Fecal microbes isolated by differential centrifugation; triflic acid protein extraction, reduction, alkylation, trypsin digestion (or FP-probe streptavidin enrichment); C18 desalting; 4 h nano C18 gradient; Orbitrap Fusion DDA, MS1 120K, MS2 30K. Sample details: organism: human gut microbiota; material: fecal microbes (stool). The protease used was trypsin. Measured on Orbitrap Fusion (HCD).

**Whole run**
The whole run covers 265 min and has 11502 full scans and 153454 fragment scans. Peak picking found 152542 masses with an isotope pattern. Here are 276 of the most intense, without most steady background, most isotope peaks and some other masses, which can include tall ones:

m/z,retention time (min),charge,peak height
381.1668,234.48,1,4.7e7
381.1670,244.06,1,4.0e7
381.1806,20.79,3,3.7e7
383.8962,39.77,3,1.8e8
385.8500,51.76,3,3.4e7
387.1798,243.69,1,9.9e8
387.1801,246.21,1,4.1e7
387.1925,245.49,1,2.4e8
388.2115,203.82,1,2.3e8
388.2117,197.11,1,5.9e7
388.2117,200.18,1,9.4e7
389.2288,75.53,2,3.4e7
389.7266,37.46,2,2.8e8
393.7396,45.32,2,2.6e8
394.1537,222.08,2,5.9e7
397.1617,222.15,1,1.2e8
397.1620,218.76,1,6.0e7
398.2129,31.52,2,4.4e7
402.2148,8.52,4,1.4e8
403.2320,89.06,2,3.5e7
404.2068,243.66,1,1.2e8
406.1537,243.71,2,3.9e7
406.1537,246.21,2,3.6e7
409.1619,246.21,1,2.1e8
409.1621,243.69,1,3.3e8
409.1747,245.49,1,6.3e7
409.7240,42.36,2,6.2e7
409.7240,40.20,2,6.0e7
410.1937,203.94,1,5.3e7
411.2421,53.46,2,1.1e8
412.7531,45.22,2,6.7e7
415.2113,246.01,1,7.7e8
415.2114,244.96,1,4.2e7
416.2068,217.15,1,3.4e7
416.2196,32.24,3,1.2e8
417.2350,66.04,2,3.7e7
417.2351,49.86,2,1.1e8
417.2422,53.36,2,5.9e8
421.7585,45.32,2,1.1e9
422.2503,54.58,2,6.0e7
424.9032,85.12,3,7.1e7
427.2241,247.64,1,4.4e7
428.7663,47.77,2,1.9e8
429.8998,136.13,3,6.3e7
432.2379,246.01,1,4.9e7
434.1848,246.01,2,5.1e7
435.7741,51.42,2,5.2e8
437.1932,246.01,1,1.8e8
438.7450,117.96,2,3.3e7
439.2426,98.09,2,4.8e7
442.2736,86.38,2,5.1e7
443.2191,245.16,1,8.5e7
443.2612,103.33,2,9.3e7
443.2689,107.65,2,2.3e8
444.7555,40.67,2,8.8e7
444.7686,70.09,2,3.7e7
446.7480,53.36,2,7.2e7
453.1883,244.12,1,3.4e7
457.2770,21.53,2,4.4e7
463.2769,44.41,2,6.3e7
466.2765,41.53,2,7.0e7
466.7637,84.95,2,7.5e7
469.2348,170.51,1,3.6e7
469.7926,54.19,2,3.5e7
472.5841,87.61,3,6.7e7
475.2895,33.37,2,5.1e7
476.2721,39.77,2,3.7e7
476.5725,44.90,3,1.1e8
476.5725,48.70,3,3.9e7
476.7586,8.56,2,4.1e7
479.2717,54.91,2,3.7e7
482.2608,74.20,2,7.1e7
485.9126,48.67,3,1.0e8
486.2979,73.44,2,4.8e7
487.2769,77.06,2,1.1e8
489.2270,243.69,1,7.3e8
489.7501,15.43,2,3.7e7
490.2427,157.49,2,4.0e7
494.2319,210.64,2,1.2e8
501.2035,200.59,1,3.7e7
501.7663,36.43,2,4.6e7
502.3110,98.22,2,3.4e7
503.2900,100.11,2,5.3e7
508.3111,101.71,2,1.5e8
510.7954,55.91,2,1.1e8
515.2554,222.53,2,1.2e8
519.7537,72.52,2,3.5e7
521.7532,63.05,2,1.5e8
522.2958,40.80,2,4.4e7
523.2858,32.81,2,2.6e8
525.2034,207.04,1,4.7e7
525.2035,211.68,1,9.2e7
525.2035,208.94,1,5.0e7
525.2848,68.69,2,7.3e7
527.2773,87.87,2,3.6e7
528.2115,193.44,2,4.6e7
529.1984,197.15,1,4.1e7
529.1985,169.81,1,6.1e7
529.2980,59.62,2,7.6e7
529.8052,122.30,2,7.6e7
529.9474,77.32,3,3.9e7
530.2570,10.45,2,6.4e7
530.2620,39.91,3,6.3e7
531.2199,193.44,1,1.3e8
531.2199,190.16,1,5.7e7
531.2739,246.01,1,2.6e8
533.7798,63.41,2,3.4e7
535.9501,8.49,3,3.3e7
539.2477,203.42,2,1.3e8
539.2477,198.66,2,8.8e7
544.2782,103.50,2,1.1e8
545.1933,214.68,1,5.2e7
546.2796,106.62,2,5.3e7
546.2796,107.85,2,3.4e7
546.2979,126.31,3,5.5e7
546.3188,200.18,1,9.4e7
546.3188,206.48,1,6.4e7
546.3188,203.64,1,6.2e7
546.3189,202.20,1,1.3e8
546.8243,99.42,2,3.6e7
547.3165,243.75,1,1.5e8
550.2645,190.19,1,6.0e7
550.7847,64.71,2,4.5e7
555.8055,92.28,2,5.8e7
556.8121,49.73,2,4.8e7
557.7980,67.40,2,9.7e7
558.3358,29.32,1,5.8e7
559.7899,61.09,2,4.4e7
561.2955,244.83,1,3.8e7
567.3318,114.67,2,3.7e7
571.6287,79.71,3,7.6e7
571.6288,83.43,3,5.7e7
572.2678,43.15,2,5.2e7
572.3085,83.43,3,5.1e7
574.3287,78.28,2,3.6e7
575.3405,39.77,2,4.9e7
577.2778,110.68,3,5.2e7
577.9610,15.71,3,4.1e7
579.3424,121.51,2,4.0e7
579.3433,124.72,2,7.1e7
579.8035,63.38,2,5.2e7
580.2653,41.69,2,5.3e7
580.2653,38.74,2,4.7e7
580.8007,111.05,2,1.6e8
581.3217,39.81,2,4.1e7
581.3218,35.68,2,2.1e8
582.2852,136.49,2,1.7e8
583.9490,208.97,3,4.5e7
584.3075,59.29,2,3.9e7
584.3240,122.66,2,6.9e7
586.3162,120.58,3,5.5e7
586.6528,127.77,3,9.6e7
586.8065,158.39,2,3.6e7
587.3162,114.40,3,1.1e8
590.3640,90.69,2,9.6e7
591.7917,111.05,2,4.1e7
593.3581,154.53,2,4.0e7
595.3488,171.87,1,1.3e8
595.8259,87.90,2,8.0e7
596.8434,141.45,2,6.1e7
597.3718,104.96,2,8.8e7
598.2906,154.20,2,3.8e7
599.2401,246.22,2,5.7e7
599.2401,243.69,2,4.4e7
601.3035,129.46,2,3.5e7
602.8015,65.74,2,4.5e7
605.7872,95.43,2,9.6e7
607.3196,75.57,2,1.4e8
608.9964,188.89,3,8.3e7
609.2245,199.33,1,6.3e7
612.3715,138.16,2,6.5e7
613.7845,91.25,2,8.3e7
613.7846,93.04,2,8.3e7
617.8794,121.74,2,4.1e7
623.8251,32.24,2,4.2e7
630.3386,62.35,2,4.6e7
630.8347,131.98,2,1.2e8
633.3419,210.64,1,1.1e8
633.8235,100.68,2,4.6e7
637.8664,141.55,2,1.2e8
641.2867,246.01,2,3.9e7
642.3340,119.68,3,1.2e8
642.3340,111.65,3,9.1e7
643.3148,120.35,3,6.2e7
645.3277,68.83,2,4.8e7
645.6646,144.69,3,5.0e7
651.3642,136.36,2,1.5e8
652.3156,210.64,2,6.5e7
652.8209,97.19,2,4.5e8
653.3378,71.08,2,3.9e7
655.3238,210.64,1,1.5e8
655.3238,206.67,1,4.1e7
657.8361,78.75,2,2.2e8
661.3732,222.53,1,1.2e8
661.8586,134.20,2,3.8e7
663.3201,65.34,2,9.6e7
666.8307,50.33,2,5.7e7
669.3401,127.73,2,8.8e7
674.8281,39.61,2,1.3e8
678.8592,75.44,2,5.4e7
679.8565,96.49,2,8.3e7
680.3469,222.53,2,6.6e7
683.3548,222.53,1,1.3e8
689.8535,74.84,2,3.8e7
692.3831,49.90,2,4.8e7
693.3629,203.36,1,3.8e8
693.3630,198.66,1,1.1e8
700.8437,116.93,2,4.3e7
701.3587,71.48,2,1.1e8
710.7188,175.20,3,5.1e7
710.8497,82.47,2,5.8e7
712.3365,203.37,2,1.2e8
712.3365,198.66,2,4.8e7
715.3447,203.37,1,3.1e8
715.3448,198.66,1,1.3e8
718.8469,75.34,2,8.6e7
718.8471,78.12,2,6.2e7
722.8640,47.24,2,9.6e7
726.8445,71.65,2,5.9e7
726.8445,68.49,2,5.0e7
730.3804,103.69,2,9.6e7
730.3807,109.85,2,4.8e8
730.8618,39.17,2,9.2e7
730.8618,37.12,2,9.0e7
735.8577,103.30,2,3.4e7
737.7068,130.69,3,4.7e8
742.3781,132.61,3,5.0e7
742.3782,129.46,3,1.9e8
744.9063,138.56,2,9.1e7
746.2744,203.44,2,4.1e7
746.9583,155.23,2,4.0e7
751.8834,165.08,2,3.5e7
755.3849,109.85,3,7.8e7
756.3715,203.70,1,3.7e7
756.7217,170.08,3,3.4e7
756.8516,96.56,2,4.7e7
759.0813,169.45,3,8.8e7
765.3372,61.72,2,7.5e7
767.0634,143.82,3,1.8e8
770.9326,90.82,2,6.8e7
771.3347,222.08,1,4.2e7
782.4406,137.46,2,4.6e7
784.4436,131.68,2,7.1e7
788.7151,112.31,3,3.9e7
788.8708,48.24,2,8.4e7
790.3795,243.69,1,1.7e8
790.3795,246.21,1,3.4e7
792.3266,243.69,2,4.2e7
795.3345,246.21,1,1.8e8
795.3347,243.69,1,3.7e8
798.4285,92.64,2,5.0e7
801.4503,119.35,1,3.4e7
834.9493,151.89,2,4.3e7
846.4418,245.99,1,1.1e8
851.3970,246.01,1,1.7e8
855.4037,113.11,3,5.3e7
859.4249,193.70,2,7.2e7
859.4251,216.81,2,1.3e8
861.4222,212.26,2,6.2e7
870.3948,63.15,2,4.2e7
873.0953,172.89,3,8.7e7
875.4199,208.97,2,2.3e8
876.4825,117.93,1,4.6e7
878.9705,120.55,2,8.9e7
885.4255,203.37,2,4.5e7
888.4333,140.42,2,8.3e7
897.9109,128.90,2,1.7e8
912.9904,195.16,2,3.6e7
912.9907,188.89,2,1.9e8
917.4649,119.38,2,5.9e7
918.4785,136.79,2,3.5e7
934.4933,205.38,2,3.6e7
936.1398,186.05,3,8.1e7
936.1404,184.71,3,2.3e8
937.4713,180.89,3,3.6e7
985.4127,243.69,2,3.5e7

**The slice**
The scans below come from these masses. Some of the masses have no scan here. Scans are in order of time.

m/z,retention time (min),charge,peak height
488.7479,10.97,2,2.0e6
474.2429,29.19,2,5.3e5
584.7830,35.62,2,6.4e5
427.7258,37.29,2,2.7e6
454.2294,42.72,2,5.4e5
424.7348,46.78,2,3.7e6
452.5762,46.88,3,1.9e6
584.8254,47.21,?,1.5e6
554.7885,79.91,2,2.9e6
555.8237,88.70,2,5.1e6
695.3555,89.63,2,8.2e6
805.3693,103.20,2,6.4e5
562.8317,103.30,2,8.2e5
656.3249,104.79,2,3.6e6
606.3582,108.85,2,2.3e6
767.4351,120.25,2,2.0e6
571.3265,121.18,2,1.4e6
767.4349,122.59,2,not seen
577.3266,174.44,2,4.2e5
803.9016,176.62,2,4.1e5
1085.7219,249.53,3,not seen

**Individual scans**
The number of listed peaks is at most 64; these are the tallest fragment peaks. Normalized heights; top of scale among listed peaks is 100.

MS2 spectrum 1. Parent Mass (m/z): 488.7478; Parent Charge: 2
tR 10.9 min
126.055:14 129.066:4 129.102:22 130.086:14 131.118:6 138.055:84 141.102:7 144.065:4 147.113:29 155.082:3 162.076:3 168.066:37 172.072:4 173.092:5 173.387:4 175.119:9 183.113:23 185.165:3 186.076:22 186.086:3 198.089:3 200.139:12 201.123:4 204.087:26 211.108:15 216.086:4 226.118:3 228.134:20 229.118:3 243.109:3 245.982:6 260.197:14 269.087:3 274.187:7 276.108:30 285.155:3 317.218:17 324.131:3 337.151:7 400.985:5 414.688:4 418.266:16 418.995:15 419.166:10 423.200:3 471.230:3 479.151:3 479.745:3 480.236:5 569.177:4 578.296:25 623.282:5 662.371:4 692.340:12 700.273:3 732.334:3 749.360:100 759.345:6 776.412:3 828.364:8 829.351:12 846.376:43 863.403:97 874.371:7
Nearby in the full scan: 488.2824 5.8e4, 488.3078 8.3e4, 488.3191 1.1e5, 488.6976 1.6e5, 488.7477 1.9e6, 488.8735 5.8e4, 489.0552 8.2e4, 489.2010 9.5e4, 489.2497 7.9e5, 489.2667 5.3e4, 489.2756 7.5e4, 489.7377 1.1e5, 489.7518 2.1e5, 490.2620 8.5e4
First choice: INGNC(+57.02)TGIK (99%)
Peak labels: 147.113 y1, 260.197 y2, 317.218 y3, 418.266 y4, 578.296 y5, 692.340 y6, 749.360 y7, 863.403 y8, 228.134 b2, 285.155 b3, 129.102 y1-18, 130.086 y1-17, 201.123 y4-17(2+), 732.334 y7-17, 846.376 y8-17, 423.200 y8-18(2+), 211.108 b2-17, 700.273 b7-17, 200.139 a2, 479.745 prec-18(2+), 480.236 prec-17(2+), 172.072 int NG

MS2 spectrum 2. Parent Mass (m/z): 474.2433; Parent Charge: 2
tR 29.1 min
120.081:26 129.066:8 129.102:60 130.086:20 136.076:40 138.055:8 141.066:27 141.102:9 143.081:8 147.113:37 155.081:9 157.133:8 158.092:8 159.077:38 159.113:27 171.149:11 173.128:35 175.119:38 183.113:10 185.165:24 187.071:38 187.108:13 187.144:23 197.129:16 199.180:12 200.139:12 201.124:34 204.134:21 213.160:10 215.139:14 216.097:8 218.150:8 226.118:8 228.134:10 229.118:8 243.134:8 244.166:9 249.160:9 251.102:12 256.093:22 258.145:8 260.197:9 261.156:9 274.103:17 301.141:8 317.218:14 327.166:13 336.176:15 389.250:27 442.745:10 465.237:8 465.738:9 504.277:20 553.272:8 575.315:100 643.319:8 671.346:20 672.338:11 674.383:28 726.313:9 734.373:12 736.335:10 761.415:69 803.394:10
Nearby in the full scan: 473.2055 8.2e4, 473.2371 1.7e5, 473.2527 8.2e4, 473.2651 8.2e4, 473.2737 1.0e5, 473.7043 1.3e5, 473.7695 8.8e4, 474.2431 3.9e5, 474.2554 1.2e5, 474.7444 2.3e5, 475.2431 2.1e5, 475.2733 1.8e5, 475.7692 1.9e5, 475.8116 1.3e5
First choice: GESVADTIR (99%)
Peak labels: 175.119 y1, 389.250 y3, 504.277 y4, 575.315 y5, 674.383 y6, 761.415 y7, 187.071 b2, 274.103 b3, 158.092 y1-17, 256.093 b3-18, 159.077 a2, 465.237 prec-18(2+), 258.145 int SVA, 465.738 prec-18(2+) isotope

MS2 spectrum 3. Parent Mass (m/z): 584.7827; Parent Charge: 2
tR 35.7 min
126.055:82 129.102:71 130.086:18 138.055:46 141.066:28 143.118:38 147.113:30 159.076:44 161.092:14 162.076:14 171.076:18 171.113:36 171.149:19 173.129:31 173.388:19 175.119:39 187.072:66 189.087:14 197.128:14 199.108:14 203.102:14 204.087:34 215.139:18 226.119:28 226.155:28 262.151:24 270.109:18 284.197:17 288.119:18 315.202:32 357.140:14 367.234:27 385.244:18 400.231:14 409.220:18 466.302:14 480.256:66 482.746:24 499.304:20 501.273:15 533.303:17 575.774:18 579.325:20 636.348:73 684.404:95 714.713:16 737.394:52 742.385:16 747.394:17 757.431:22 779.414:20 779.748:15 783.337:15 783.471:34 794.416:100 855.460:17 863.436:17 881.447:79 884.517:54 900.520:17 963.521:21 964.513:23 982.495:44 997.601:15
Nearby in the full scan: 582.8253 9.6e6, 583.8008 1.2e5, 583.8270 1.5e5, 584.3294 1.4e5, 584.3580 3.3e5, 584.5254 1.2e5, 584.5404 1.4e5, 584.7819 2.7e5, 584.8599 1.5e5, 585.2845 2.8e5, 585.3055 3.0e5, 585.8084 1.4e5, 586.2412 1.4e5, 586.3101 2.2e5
First choice: GETSGTGVAFSR (99%)
Peak labels: 175.119 y1, 262.151 y2, 409.220 y3, 480.256 y4, 579.325 y5, 636.348 y6, 737.394 y7, 794.416 y8, 881.447 y9, 982.495 y10, 187.072 b2, 288.119 b3, 863.436 y9-18, 482.746 y10-18(2+), 270.109 b3-18, 357.140 b4-18, 159.076 a2, 575.774 prec-18(2+)

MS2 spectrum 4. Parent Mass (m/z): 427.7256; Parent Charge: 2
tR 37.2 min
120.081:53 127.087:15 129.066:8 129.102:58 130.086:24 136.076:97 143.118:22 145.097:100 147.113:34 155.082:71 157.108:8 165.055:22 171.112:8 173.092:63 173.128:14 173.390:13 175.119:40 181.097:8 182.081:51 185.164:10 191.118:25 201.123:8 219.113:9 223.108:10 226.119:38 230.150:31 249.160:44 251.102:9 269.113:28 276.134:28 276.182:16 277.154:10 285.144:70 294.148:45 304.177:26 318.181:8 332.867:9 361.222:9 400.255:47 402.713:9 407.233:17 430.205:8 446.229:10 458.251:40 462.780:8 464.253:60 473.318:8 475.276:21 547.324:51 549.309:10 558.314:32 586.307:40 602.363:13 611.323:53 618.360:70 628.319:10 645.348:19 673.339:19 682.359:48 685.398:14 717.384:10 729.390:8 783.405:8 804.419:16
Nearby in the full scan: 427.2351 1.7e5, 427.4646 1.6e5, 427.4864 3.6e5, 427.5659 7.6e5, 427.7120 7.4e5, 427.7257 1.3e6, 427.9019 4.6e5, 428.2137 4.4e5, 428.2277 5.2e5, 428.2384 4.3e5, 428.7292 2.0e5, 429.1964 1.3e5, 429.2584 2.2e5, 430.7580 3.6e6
First choice: ATAFGLM(+15.99)K (99%)
Peak labels: 147.113 y1, 294.148 y2, 407.233 y3, 464.253 y4, 611.323 y5, 682.359 y6, 783.405 y7, 173.092 b2, 129.102 y1-18, 130.086 y1-17, 230.150 y2-64, 400.255 y4-64, 547.324 y5-64, 618.360 y6-64, 155.082 b2-18, 226.119 b3-18, 430.205 b5-18, 145.097 a2, 276.134 int AFG, 318.181 int FGL, 120.081 immonium F

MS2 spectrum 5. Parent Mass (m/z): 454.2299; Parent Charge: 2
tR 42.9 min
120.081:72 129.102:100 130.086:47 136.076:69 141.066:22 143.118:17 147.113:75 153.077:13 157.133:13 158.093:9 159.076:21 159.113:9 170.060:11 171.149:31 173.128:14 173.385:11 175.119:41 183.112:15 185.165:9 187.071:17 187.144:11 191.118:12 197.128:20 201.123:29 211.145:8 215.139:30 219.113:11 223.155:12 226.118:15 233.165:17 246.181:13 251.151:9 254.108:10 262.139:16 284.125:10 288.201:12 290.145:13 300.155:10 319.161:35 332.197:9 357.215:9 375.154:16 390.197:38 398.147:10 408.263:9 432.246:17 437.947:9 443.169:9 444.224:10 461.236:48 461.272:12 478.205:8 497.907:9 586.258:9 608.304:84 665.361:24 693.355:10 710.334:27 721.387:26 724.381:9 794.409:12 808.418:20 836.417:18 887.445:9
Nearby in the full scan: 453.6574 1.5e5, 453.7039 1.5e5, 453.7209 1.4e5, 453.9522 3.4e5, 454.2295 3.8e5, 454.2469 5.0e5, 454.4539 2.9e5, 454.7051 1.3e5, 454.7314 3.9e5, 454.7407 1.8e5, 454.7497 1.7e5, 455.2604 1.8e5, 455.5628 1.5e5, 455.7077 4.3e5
First choice: ADIFAAGDK (99%)
Peak labels: 147.113 y1, 262.139 y2, 319.161 y3, 390.197 y4, 461.236 y5, 608.304 y6, 721.387 y7, 836.417 y8, 187.071 b2, 300.155 b3, 129.102 y1-18, 130.086 y1-17, 159.076 a2, 332.197 int IFA, 120.081 immonium F

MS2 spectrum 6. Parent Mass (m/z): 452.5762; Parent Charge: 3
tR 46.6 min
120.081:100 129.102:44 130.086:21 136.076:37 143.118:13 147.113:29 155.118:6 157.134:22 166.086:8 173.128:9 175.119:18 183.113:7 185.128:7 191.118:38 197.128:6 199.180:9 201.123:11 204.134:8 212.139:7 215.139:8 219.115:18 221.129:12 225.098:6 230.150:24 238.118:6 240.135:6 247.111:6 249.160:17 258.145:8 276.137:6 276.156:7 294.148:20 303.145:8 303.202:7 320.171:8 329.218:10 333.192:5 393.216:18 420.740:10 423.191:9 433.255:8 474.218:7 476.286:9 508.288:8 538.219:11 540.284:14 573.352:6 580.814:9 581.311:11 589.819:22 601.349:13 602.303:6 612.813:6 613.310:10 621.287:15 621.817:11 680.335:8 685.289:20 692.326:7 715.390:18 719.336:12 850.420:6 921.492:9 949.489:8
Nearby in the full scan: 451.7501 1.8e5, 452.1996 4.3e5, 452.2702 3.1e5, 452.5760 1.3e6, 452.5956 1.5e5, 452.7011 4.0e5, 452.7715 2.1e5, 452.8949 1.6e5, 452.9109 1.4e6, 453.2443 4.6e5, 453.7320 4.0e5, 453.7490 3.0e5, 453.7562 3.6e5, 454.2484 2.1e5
First choice: LYRPANTFVM(+15.99)K (99%)
Peak labels: 147.113 y1, 294.148 y2, 393.216 y3, 540.284 y4, 621.817 y10(2+), 433.255 b3, 601.349 b5, 715.390 b6, 129.102 y1-18, 130.086 y1-17, 230.150 y2-64, 276.137 y2-18, 329.218 y3-64, 476.286 y4-64, 589.819 y10-64(2+), 612.813 y10-18(2+), 613.310 y10-17(2+), 249.160 a2, 573.352 a5, 120.081 immonium F, 136.076 immonium Y

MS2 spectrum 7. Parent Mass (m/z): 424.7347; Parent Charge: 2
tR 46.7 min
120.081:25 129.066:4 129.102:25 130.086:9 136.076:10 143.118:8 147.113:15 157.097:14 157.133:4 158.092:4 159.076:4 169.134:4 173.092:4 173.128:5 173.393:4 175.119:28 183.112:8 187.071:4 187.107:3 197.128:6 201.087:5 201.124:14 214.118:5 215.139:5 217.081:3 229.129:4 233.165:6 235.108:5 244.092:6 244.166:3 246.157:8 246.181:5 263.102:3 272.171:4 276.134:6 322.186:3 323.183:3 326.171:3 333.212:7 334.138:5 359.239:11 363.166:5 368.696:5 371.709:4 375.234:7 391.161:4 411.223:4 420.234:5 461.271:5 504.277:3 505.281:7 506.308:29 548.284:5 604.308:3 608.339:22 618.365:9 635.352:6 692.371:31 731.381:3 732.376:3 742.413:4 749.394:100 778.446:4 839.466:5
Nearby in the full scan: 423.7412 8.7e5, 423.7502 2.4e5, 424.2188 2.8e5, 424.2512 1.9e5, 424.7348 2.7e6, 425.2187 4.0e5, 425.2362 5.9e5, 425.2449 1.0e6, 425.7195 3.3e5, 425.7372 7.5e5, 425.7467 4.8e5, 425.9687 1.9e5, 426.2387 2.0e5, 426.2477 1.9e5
First choice: VGGEFLAR (99%)
Peak labels: 175.119 y1, 246.157 y2, 359.239 y3, 506.308 y4, 635.352 y5, 692.371 y6, 749.394 y7, 157.097 b2, 214.118 b3, 158.092 y1-17, 229.129 y2-17, 731.381 y7-18, 129.102 a2, 159.076 int GE-28, 187.071 int GE, 244.092 int GGE, 334.138 int GEF, 391.161 int GGEF, 120.081 immonium F

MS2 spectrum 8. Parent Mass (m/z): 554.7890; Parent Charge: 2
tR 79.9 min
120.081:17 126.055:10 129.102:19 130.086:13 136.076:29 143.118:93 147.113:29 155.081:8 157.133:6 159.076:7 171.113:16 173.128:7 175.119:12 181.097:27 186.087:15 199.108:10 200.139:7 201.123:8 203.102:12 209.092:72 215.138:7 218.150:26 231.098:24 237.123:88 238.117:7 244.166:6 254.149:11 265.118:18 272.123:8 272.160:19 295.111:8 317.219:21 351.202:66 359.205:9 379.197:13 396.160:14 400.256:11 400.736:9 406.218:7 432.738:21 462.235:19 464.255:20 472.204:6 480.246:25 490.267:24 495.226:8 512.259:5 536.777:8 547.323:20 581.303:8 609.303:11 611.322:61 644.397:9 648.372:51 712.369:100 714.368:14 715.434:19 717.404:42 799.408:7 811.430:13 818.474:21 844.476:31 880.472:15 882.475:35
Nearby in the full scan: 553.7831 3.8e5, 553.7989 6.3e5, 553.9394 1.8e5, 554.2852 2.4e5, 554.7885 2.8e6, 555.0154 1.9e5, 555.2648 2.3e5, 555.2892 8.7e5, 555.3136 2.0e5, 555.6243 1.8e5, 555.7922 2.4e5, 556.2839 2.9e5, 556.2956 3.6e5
First choice: EPGLTFM(+15.99)VAK (99%)
Peak labels: 147.113 y1, 218.150 y2, 317.219 y3, 464.255 y4, 611.322 y5, 712.369 y6, 882.475 y8, 490.267 y9(2+), 129.102 y1-18, 130.086 y1-17, 200.139 y2-18, 201.123 y2-17, 400.256 y4-64, 547.323 y5-64, 648.372 y6-64, 818.474 y8-64, 432.738 y8-18(2+), 209.092 b2-18, 379.197 b4-18, 480.246 b5-18, 199.108 a2, 254.149 int GLT-18, 272.160 int GLT, 396.160 int TFM(+15.99), 495.226 int TFM(+15.99)V, 120.081 immonium F

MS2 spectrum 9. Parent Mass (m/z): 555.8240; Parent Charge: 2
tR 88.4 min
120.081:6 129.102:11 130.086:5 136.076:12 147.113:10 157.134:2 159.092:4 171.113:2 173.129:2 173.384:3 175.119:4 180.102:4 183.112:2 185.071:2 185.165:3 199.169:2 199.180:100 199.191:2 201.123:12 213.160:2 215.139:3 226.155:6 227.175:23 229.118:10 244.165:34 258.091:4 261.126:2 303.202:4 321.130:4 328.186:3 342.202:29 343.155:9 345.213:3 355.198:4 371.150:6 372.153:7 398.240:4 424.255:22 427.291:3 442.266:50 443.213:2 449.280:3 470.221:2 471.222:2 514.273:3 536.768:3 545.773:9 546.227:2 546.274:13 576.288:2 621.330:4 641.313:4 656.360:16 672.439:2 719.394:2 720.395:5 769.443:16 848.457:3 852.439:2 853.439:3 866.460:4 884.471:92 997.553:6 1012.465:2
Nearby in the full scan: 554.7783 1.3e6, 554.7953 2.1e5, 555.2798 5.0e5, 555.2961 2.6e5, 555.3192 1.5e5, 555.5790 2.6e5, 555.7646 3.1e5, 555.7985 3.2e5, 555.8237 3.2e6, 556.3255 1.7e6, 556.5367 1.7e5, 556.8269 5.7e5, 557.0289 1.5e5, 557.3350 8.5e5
First choice: LIDIVDPTPK (99%)
Peak labels: 147.113 y1, 244.165 y2, 345.213 y3, 442.266 y4, 656.360 y6, 769.443 y7, 884.471 y8, 997.553 y9, 227.175 b2, 342.202 b3, 129.102 y1-18, 130.086 y1-17, 226.155 y2-18, 328.186 y3-17, 424.255 y4-18, 866.460 y8-18, 199.180 a2, 185.165 int IV-28, 201.123 int ID-28, 213.160 int IV, 229.118 int ID, 443.213 int DIVD

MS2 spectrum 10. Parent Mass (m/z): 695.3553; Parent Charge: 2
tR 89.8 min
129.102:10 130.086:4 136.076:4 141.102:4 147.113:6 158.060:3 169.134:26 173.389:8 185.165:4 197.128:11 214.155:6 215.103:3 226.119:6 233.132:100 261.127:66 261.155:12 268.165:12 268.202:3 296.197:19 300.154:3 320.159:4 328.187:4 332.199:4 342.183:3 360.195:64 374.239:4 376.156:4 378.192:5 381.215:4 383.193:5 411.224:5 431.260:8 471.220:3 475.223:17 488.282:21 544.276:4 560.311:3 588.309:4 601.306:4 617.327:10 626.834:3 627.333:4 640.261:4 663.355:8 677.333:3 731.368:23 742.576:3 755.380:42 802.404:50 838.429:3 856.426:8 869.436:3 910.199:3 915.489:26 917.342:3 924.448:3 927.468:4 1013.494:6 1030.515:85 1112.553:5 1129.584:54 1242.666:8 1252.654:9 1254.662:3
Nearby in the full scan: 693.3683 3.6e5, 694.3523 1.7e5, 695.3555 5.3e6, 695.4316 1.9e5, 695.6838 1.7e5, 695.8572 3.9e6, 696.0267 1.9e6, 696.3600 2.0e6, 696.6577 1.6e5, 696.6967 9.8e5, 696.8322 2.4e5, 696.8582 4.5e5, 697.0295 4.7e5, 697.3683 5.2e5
First choice: M(+15.99)LVDLANEGGLNK (99%)
Peak labels: 147.113 y1, 261.155 y2, 374.239 y3, 431.260 y4, 488.282 y5, 617.327 y6, 731.368 y7, 802.404 y8, 915.489 y9, 1030.515 y10, 1129.584 y11, 1242.666 y12, 261.127 b2, 360.195 b3, 475.223 b4, 588.309 b5, 129.102 y1-18, 130.086 y1-17, 1013.494 y10-17, 1112.553 y11-17, 197.128 b2-64, 296.197 b3-64, 342.183 b3-18, 411.224 b4-64, 755.380 b7-18, 838.429 b8-64, 233.132 a2, 332.199 a3, 560.311 a5, 663.355 prec-64(2+), 215.103 int VD, 300.154 int DLA, 328.187 int LVD

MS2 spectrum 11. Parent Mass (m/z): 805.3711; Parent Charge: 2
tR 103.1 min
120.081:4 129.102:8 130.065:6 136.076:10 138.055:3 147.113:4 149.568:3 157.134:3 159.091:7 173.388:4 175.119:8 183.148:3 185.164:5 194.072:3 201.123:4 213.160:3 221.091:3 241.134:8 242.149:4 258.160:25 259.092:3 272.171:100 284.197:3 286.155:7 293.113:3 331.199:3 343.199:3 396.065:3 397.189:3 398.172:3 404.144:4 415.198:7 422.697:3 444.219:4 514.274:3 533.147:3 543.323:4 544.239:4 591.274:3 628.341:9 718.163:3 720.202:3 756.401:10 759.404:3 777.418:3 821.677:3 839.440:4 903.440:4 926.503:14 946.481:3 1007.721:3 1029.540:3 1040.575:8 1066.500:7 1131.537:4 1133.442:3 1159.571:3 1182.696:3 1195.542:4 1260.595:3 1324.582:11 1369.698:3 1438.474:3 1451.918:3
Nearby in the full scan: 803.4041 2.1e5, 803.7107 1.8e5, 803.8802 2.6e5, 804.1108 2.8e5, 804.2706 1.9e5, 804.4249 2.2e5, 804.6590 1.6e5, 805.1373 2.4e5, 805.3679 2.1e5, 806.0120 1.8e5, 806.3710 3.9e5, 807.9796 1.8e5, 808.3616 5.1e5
First choice: WVEEYM(+15.99)GAALGDPR (99%)
Peak labels: 175.119 y1, 272.171 y2, 444.219 y4, 628.341 y6, 756.401 y8, 903.440 y9, 1066.500 y10, 1195.542 y11, 1324.582 y12, 286.155 b2, 415.198 b3, 544.239 b4, 839.440 y9-64, 1131.537 y11-64, 397.189 b3-18, 258.160 a2, 242.149 int ALG, 259.092 int EE, 293.113 int EY, 136.076 immonium Y, 159.091 immonium W
Likely interfering peptide: IIGATNPLASEPGTIR, charge 2, m/z 805.45; its peaks: 284.197 b3, 543.323 y5, 759.404 y7, 1040.575 y10

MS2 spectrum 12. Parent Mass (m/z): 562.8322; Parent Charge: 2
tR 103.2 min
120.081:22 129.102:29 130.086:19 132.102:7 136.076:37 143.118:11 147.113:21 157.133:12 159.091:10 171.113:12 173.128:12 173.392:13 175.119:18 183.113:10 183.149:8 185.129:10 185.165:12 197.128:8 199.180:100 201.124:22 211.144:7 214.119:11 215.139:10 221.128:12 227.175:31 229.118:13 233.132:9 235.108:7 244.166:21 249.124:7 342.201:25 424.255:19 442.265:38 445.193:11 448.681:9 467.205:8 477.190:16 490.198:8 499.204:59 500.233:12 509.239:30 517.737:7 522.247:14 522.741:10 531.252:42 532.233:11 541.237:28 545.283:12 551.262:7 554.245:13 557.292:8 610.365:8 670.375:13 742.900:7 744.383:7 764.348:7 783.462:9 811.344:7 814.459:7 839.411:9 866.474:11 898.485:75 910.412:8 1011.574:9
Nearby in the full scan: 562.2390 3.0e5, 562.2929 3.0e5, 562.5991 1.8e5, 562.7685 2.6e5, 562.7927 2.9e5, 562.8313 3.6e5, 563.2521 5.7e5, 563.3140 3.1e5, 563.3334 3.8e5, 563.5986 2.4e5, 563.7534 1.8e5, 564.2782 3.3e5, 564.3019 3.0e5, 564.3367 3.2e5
First choice: none found

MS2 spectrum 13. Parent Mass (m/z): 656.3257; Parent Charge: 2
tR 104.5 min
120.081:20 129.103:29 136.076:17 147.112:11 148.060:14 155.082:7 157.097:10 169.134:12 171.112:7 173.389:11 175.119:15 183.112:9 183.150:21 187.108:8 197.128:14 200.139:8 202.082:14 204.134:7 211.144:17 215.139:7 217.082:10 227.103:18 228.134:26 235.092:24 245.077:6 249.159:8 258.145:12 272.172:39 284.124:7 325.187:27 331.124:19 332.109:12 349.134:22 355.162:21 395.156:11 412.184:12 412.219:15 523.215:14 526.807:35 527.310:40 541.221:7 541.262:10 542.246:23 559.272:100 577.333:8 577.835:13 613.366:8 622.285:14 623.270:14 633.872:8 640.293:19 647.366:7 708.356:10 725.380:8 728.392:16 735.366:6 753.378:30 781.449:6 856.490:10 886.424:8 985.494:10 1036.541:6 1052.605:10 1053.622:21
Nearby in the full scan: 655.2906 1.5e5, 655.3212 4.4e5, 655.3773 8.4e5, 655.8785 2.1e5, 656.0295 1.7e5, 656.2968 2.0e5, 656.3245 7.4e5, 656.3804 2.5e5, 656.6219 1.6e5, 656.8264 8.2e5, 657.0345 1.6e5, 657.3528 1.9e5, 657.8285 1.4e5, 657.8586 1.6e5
First choice: EGPEQVIPINSE (99%)
Peak labels: 148.060 y1, 235.092 y2, 349.134 y3, 559.272 y5, 284.124 b3, 541.221 b5, 640.293 b6, 753.378 b7, 217.082 y2-18, 331.124 y3-18, 332.109 y3-17, 541.262 y5-18, 542.246 y5-17, 395.156 b4-18, 523.215 b5-18, 622.285 b6-18, 623.270 b6-17, 735.366 b7-18, 725.380 a7, 325.187 int PIN, 355.162 int PEQ, 412.184 int GPEQ, 412.219 int PINS

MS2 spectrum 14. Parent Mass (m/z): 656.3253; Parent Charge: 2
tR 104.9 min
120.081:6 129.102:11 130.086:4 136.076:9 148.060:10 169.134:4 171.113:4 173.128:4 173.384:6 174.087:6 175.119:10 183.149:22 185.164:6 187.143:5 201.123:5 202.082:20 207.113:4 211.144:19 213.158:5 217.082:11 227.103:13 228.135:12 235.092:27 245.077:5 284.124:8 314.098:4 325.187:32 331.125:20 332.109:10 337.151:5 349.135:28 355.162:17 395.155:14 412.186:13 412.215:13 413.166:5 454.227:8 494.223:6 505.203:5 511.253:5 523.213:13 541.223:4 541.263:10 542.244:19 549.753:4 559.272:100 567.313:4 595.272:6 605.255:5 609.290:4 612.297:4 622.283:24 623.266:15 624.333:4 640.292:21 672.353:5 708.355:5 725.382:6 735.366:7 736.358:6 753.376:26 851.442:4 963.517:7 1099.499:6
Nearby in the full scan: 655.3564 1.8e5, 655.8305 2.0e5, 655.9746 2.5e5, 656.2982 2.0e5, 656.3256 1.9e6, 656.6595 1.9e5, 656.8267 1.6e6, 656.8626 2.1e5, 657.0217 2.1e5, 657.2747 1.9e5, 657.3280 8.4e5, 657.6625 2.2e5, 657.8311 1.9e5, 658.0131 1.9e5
The same precursor as scan 13 and at about the same time. Recurring here: scan 13's b3, b5, b6, b7, y1, y2, y3 and y5.
First choice: EGPEQVIPINSE (99%)
Peak labels: 148.060 y1, 235.092 y2, 349.135 y3, 559.272 y5, 672.353 y6, 284.124 b3, 413.166 b4, 541.223 b5, 640.292 b6, 753.376 b7, 963.517 b9, 217.082 y2-18, 331.125 y3-18, 332.109 y3-17, 541.263 y5-18, 542.244 y5-17, 395.155 b4-18, 523.213 b5-18, 622.283 b6-18, 623.266 b6-17, 735.366 b7-18, 612.297 a6, 725.382 a7, 174.087 int NS-28, 183.149 int IP-28, 185.164 int VI-28, 202.082 int NS, 211.144 int IP, 213.158 int VI, 227.103 int PE, 228.135 int QV, 325.187 int PIN, 337.151 int PEQ-18, 355.162 int PEQ, 412.215 int PINS, 454.227 int PEQV, 567.313 int PEQVI

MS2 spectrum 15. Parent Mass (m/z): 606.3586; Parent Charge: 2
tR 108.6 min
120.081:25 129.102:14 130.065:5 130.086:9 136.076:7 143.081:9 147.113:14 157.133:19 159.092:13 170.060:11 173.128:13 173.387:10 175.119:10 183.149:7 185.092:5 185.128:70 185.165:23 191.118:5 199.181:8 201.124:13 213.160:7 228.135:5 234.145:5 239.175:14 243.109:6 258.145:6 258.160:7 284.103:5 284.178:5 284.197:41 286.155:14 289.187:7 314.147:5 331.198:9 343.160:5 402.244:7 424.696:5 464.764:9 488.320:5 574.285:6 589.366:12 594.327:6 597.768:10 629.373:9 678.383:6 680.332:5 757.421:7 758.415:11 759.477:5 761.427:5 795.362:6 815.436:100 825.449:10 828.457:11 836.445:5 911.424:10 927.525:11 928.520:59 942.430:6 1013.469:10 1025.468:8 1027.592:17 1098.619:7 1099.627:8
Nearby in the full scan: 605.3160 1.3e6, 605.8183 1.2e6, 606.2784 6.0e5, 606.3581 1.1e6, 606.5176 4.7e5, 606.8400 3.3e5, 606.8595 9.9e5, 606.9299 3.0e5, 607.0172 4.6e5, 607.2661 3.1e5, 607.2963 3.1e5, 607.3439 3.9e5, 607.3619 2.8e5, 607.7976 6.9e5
First choice: IAVIGENLNIR (99%)
Peak labels: 175.119 y1, 402.244 y3, 629.373 y5, 758.415 y6, 815.436 y7, 928.520 y8, 464.764 y8(2+), 1027.592 y9, 1098.619 y10, 185.128 b2, 284.197 b3, 157.133 a2, 185.165 int VI-28, 213.160 int VI, 228.135 int NL, 1099.627 y10 isotope

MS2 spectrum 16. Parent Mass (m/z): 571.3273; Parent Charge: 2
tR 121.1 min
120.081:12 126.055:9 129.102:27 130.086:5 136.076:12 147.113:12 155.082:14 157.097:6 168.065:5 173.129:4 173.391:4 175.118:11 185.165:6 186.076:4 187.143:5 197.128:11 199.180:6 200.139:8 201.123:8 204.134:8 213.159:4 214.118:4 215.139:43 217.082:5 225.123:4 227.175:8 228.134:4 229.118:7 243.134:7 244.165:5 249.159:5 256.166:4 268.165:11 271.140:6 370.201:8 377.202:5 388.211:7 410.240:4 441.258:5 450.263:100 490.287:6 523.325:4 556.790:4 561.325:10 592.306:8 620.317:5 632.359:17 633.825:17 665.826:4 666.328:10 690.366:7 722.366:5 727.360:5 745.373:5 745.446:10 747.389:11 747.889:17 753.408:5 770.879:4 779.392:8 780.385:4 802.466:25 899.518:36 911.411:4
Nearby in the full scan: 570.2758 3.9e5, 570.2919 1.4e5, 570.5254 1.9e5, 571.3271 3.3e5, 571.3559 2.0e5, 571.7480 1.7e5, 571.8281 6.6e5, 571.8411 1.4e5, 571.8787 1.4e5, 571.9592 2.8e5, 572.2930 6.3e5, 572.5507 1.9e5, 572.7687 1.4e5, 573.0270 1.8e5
First choice: ELPGLAALTEK (70%); else ELPGIAALTEK (25%)
The sequence fits with Ile and with Leu.
Peak labels, assuming the first: 147.113 y1, 377.202 y3, 490.287 y4, 561.325 y5, 632.359 y6, 745.446 y7, 802.466 y8, 899.518 y9, 450.263 y9(2+), 243.134 b2, 129.102 y1-18, 130.086 y1-17, 441.258 y9-18(2+), 225.123 b2-18, 215.139 a2, 155.082 int PG, 256.166 int LAA, 268.165 int LPG, 410.240 int PGLAA, 523.325 int PGLAAL

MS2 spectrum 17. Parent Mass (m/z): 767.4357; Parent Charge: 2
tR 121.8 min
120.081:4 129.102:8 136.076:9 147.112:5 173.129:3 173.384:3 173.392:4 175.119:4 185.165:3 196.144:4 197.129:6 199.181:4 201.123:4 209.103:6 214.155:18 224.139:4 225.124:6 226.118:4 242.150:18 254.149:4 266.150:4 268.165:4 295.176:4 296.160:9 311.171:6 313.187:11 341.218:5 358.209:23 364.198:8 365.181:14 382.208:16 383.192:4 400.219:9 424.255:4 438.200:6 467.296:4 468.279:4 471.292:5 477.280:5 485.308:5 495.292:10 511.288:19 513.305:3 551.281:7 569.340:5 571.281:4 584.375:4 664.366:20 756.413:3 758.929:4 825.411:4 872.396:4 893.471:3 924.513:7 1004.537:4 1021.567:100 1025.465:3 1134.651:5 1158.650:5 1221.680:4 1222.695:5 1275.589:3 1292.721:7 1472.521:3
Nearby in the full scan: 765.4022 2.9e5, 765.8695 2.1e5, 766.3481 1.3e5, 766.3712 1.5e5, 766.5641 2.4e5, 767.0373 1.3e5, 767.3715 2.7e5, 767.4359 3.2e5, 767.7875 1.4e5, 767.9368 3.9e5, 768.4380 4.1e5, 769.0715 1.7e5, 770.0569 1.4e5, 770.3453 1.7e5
First choice: QLASLPPAGDILPNK (99%)
Peak labels: 147.112 y1, 358.209 y3, 471.292 y4, 584.375 y5, 924.513 y9, 1021.567 y10, 511.288 y10(2+), 1134.651 y11, 1221.680 y12, 1292.721 y13, 242.150 b2, 313.187 b3, 400.219 b4, 513.305 b5, 129.102 y1-18, 1004.537 y10-17, 224.139 b2-18, 225.124 b2-17, 295.176 b3-18, 296.160 b3-17, 382.208 b4-18, 383.192 b4-17, 495.292 b5-18, 1158.650 b12-18, 214.155 a2, 485.308 a5, 758.929 prec-17(2+), 173.129 int SL-28, 201.123 int SL, 226.118 int PAG, 266.150 int PPA, 438.200 int PPAGD, 551.281 int PPAGDI

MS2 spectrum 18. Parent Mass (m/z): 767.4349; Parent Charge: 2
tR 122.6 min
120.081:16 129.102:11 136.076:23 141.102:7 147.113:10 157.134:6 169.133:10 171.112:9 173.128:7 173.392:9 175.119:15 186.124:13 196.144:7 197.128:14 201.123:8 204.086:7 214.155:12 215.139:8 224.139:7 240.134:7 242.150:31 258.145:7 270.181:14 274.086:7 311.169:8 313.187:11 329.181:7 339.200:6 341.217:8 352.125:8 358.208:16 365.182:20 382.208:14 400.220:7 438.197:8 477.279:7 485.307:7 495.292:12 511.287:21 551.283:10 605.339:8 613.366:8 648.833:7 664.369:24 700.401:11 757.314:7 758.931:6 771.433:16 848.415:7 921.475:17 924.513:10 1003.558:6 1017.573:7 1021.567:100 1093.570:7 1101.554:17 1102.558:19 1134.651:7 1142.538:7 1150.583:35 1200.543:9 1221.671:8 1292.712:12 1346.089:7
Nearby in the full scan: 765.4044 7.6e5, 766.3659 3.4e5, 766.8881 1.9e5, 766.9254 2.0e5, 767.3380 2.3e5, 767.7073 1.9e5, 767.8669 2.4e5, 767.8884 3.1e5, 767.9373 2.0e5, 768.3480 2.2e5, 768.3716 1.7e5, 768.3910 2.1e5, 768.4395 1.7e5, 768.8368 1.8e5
The same precursor as scan 17. Recurring here: scan 17's b4, y1, y3, y9, y10, y10(2+), y11 and y13.
First choice: QLASLPPAGDILPNK (99%)
Peak labels: 147.113 y1, 358.208 y3, 924.513 y9, 1021.567 y10, 511.287 y10(2+), 1134.651 y11, 1292.712 y13, 242.150 b2, 313.187 b3, 400.220 b4, 129.102 y1-18, 1003.558 y10-18, 224.139 b2-18, 382.208 b4-18, 495.292 b5-18, 214.155 a2, 438.197 int PPAGD, 551.283 int PPAGDI

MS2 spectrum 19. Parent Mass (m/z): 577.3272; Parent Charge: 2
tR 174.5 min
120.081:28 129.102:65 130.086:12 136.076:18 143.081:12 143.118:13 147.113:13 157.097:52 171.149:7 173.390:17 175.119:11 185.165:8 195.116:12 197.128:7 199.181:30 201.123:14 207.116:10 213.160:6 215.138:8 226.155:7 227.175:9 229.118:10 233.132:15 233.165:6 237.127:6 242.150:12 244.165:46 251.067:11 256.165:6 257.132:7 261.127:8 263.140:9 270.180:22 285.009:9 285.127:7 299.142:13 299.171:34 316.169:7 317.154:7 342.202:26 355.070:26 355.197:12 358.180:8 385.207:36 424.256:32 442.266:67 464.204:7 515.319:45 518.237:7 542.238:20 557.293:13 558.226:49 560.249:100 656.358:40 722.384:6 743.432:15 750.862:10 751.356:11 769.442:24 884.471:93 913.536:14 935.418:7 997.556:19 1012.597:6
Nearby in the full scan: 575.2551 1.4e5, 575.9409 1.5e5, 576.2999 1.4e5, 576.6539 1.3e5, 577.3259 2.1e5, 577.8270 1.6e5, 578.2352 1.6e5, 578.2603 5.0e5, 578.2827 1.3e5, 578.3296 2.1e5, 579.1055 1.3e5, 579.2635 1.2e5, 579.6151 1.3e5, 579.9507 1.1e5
Compared with scan 9, this peptide measures about 43.01 Da heavier. Recurring here: scan 9's y1, y2, y4, y6, y7, y8 and y9. Moved by the same mass: scan 9's b2 to 270.180, b3 to 385.207.
First choice: (+43.01)-LIDIVDPTPK (90%)
Peak labels: 147.113 y1, 244.165 y2, 442.266 y4, 557.293 y5, 656.358 y6, 769.442 y7, 884.471 y8, 997.556 y9, 157.097 b1, 270.180 b2, 385.207 b3, 130.086 y1-17, 226.155 y2-18, 424.256 y4-18, 129.102 a1, 185.165 int IV-28, 201.123 int ID-28, 213.160 int IV, 229.118 int ID, 342.202 int IDI

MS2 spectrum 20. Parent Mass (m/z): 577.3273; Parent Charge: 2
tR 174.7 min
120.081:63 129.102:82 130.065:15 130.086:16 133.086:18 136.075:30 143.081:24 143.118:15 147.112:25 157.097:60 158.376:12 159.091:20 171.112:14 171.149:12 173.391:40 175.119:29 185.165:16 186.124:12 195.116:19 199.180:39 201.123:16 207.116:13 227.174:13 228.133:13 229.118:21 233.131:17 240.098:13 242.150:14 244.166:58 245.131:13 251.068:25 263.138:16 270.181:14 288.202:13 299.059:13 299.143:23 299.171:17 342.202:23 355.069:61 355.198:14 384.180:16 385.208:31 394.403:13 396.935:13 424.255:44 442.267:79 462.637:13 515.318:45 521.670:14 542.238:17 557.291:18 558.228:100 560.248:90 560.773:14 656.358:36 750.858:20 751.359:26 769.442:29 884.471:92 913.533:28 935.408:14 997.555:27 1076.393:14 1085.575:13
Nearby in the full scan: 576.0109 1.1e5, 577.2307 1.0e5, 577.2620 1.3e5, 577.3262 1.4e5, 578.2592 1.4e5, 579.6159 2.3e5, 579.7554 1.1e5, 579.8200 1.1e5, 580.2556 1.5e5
Same precursor as scan 19 and at about the same time. Recurring here: scan 19's y1, y2, y4, y5, y6, y7, y8 and y9.
First choice: (+43.01)-LIDIVDPTPK (85%); else another sequence or form (15%)
Peak labels: 147.112 y1, 244.166 y2, 442.267 y4, 557.291 y5, 656.358 y6, 769.442 y7, 884.471 y8, 997.555 y9, 157.097 b1, 270.181 b2, 385.208 b3, 130.086 y1-17, 424.255 y4-18, 129.102 a1, 342.202 int IDI

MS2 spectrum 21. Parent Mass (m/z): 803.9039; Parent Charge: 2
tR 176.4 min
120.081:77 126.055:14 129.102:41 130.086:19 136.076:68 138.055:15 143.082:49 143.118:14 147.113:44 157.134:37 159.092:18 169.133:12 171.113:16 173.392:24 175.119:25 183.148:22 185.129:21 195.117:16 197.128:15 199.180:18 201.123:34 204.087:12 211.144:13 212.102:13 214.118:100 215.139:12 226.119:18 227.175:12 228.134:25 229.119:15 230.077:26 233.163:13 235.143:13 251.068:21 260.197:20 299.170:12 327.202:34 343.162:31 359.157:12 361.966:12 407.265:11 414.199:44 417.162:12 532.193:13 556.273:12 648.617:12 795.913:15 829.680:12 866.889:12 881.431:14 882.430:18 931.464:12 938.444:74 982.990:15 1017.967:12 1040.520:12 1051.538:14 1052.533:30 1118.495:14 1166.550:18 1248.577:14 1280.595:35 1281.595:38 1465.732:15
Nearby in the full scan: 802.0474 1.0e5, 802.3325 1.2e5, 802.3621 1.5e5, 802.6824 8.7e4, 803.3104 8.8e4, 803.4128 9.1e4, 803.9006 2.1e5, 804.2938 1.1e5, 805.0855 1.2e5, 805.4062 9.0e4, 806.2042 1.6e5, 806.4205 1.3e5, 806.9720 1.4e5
First choice: (+43.01)-VAINDIGTEEDFIK (85%); else another sequence or form (15%)
Peak labels: 147.113 y1, 260.197 y2, 407.265 y3, 881.431 y7, 938.444 y8, 1051.538 y9, 1166.550 y10, 1280.595 y11, 143.082 b1, 214.118 b2, 327.202 b3, 556.273 b5, 129.102 y1-18, 130.086 y1-17, 299.170 int AIN, 343.162 int IND, 414.199 int AIND, 417.162 int GTEE, 120.081 immonium F, 1281.595 y11 isotope

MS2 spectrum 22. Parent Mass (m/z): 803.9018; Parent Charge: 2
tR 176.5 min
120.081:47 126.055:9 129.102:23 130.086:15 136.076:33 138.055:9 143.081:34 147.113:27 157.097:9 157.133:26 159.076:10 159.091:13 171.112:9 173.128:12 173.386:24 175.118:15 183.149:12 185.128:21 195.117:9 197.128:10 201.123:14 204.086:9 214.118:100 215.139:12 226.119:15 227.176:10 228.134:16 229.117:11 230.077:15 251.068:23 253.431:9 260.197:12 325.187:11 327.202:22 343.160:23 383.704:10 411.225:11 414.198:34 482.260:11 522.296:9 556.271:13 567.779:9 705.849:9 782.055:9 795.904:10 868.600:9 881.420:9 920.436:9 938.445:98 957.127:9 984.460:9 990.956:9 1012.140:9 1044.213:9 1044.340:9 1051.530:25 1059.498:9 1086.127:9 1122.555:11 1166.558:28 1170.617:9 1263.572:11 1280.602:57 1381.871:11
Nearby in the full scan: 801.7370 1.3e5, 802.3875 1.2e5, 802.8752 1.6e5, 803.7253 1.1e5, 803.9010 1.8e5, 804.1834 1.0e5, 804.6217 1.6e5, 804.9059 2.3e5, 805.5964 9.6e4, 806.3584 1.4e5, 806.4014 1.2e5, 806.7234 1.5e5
The same precursor as scan 21 and at about the same time. Shared peaks include scan 21's b5, y1, y2, y7, y8, y9, y10 and y11.
First choice: (+43.01)-VAINDIGTEEDFIK (90%)
Peak labels: 147.113 y1, 260.197 y2, 522.296 y4, 881.420 y7, 938.445 y8, 1051.530 y9, 1166.558 y10, 1280.602 y11, 143.081 b1, 214.118 b2, 327.202 b3, 556.271 b5, 129.102 y1-18, 130.086 y1-17, 920.436 y8-18, 1263.572 y11-17, 157.133 int AI-28, 159.076 int GT, 171.112 int IG, 185.128 int AI, 201.123 int DI-28, 228.134 int IN, 229.117 int DI, 230.077 int ND, 343.160 int IND, 414.198 int AIND, 120.081 immonium F

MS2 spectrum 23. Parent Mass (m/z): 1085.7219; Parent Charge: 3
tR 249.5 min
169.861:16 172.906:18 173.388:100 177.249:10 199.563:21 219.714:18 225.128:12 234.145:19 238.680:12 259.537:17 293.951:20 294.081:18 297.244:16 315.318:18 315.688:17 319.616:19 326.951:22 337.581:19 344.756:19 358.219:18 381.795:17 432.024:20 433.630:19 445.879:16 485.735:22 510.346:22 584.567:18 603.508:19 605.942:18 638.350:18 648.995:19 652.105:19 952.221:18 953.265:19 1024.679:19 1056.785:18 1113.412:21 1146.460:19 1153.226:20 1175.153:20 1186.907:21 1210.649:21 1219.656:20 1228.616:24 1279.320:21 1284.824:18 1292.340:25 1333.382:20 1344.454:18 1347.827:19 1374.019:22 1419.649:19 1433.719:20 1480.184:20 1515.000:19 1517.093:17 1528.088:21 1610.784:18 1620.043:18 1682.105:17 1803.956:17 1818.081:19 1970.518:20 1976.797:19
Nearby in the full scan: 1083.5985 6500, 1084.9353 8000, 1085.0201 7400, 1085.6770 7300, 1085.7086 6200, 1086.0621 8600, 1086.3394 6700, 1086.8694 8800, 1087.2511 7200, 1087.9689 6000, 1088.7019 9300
First choice: no reliable match

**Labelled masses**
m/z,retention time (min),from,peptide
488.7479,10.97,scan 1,INGNC(+57.02)TGIK
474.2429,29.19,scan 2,GESVADTIR
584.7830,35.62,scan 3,GETSGTGVAFSR
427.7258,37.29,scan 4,ATAFGLM(+15.99)K
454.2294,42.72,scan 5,ADIFAAGDK
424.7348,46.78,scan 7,VGGEFLAR
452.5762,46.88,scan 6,LYRPANTFVM(+15.99)K
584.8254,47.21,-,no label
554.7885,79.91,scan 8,EPGLTFM(+15.99)VAK
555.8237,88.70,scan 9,LIDIVDPTPK
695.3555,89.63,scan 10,M(+15.99)LVDLANEGGLNK
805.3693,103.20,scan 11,WVEEYM(+15.99)GAALGDPR
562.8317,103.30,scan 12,no label
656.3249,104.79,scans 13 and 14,EGPEQVIPINSE
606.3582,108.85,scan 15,IAVIGENLNIR
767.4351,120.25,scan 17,QLASLPPAGDILPNK
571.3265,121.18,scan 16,ELPGLAALTEK (I or L uncertain)
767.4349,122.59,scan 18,QLASLPPAGDILPNK
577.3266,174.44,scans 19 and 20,(+43.01)-LIDIVDPTPK
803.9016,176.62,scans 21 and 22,(+43.01)-VAINDIGTEEDFIK
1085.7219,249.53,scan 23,no label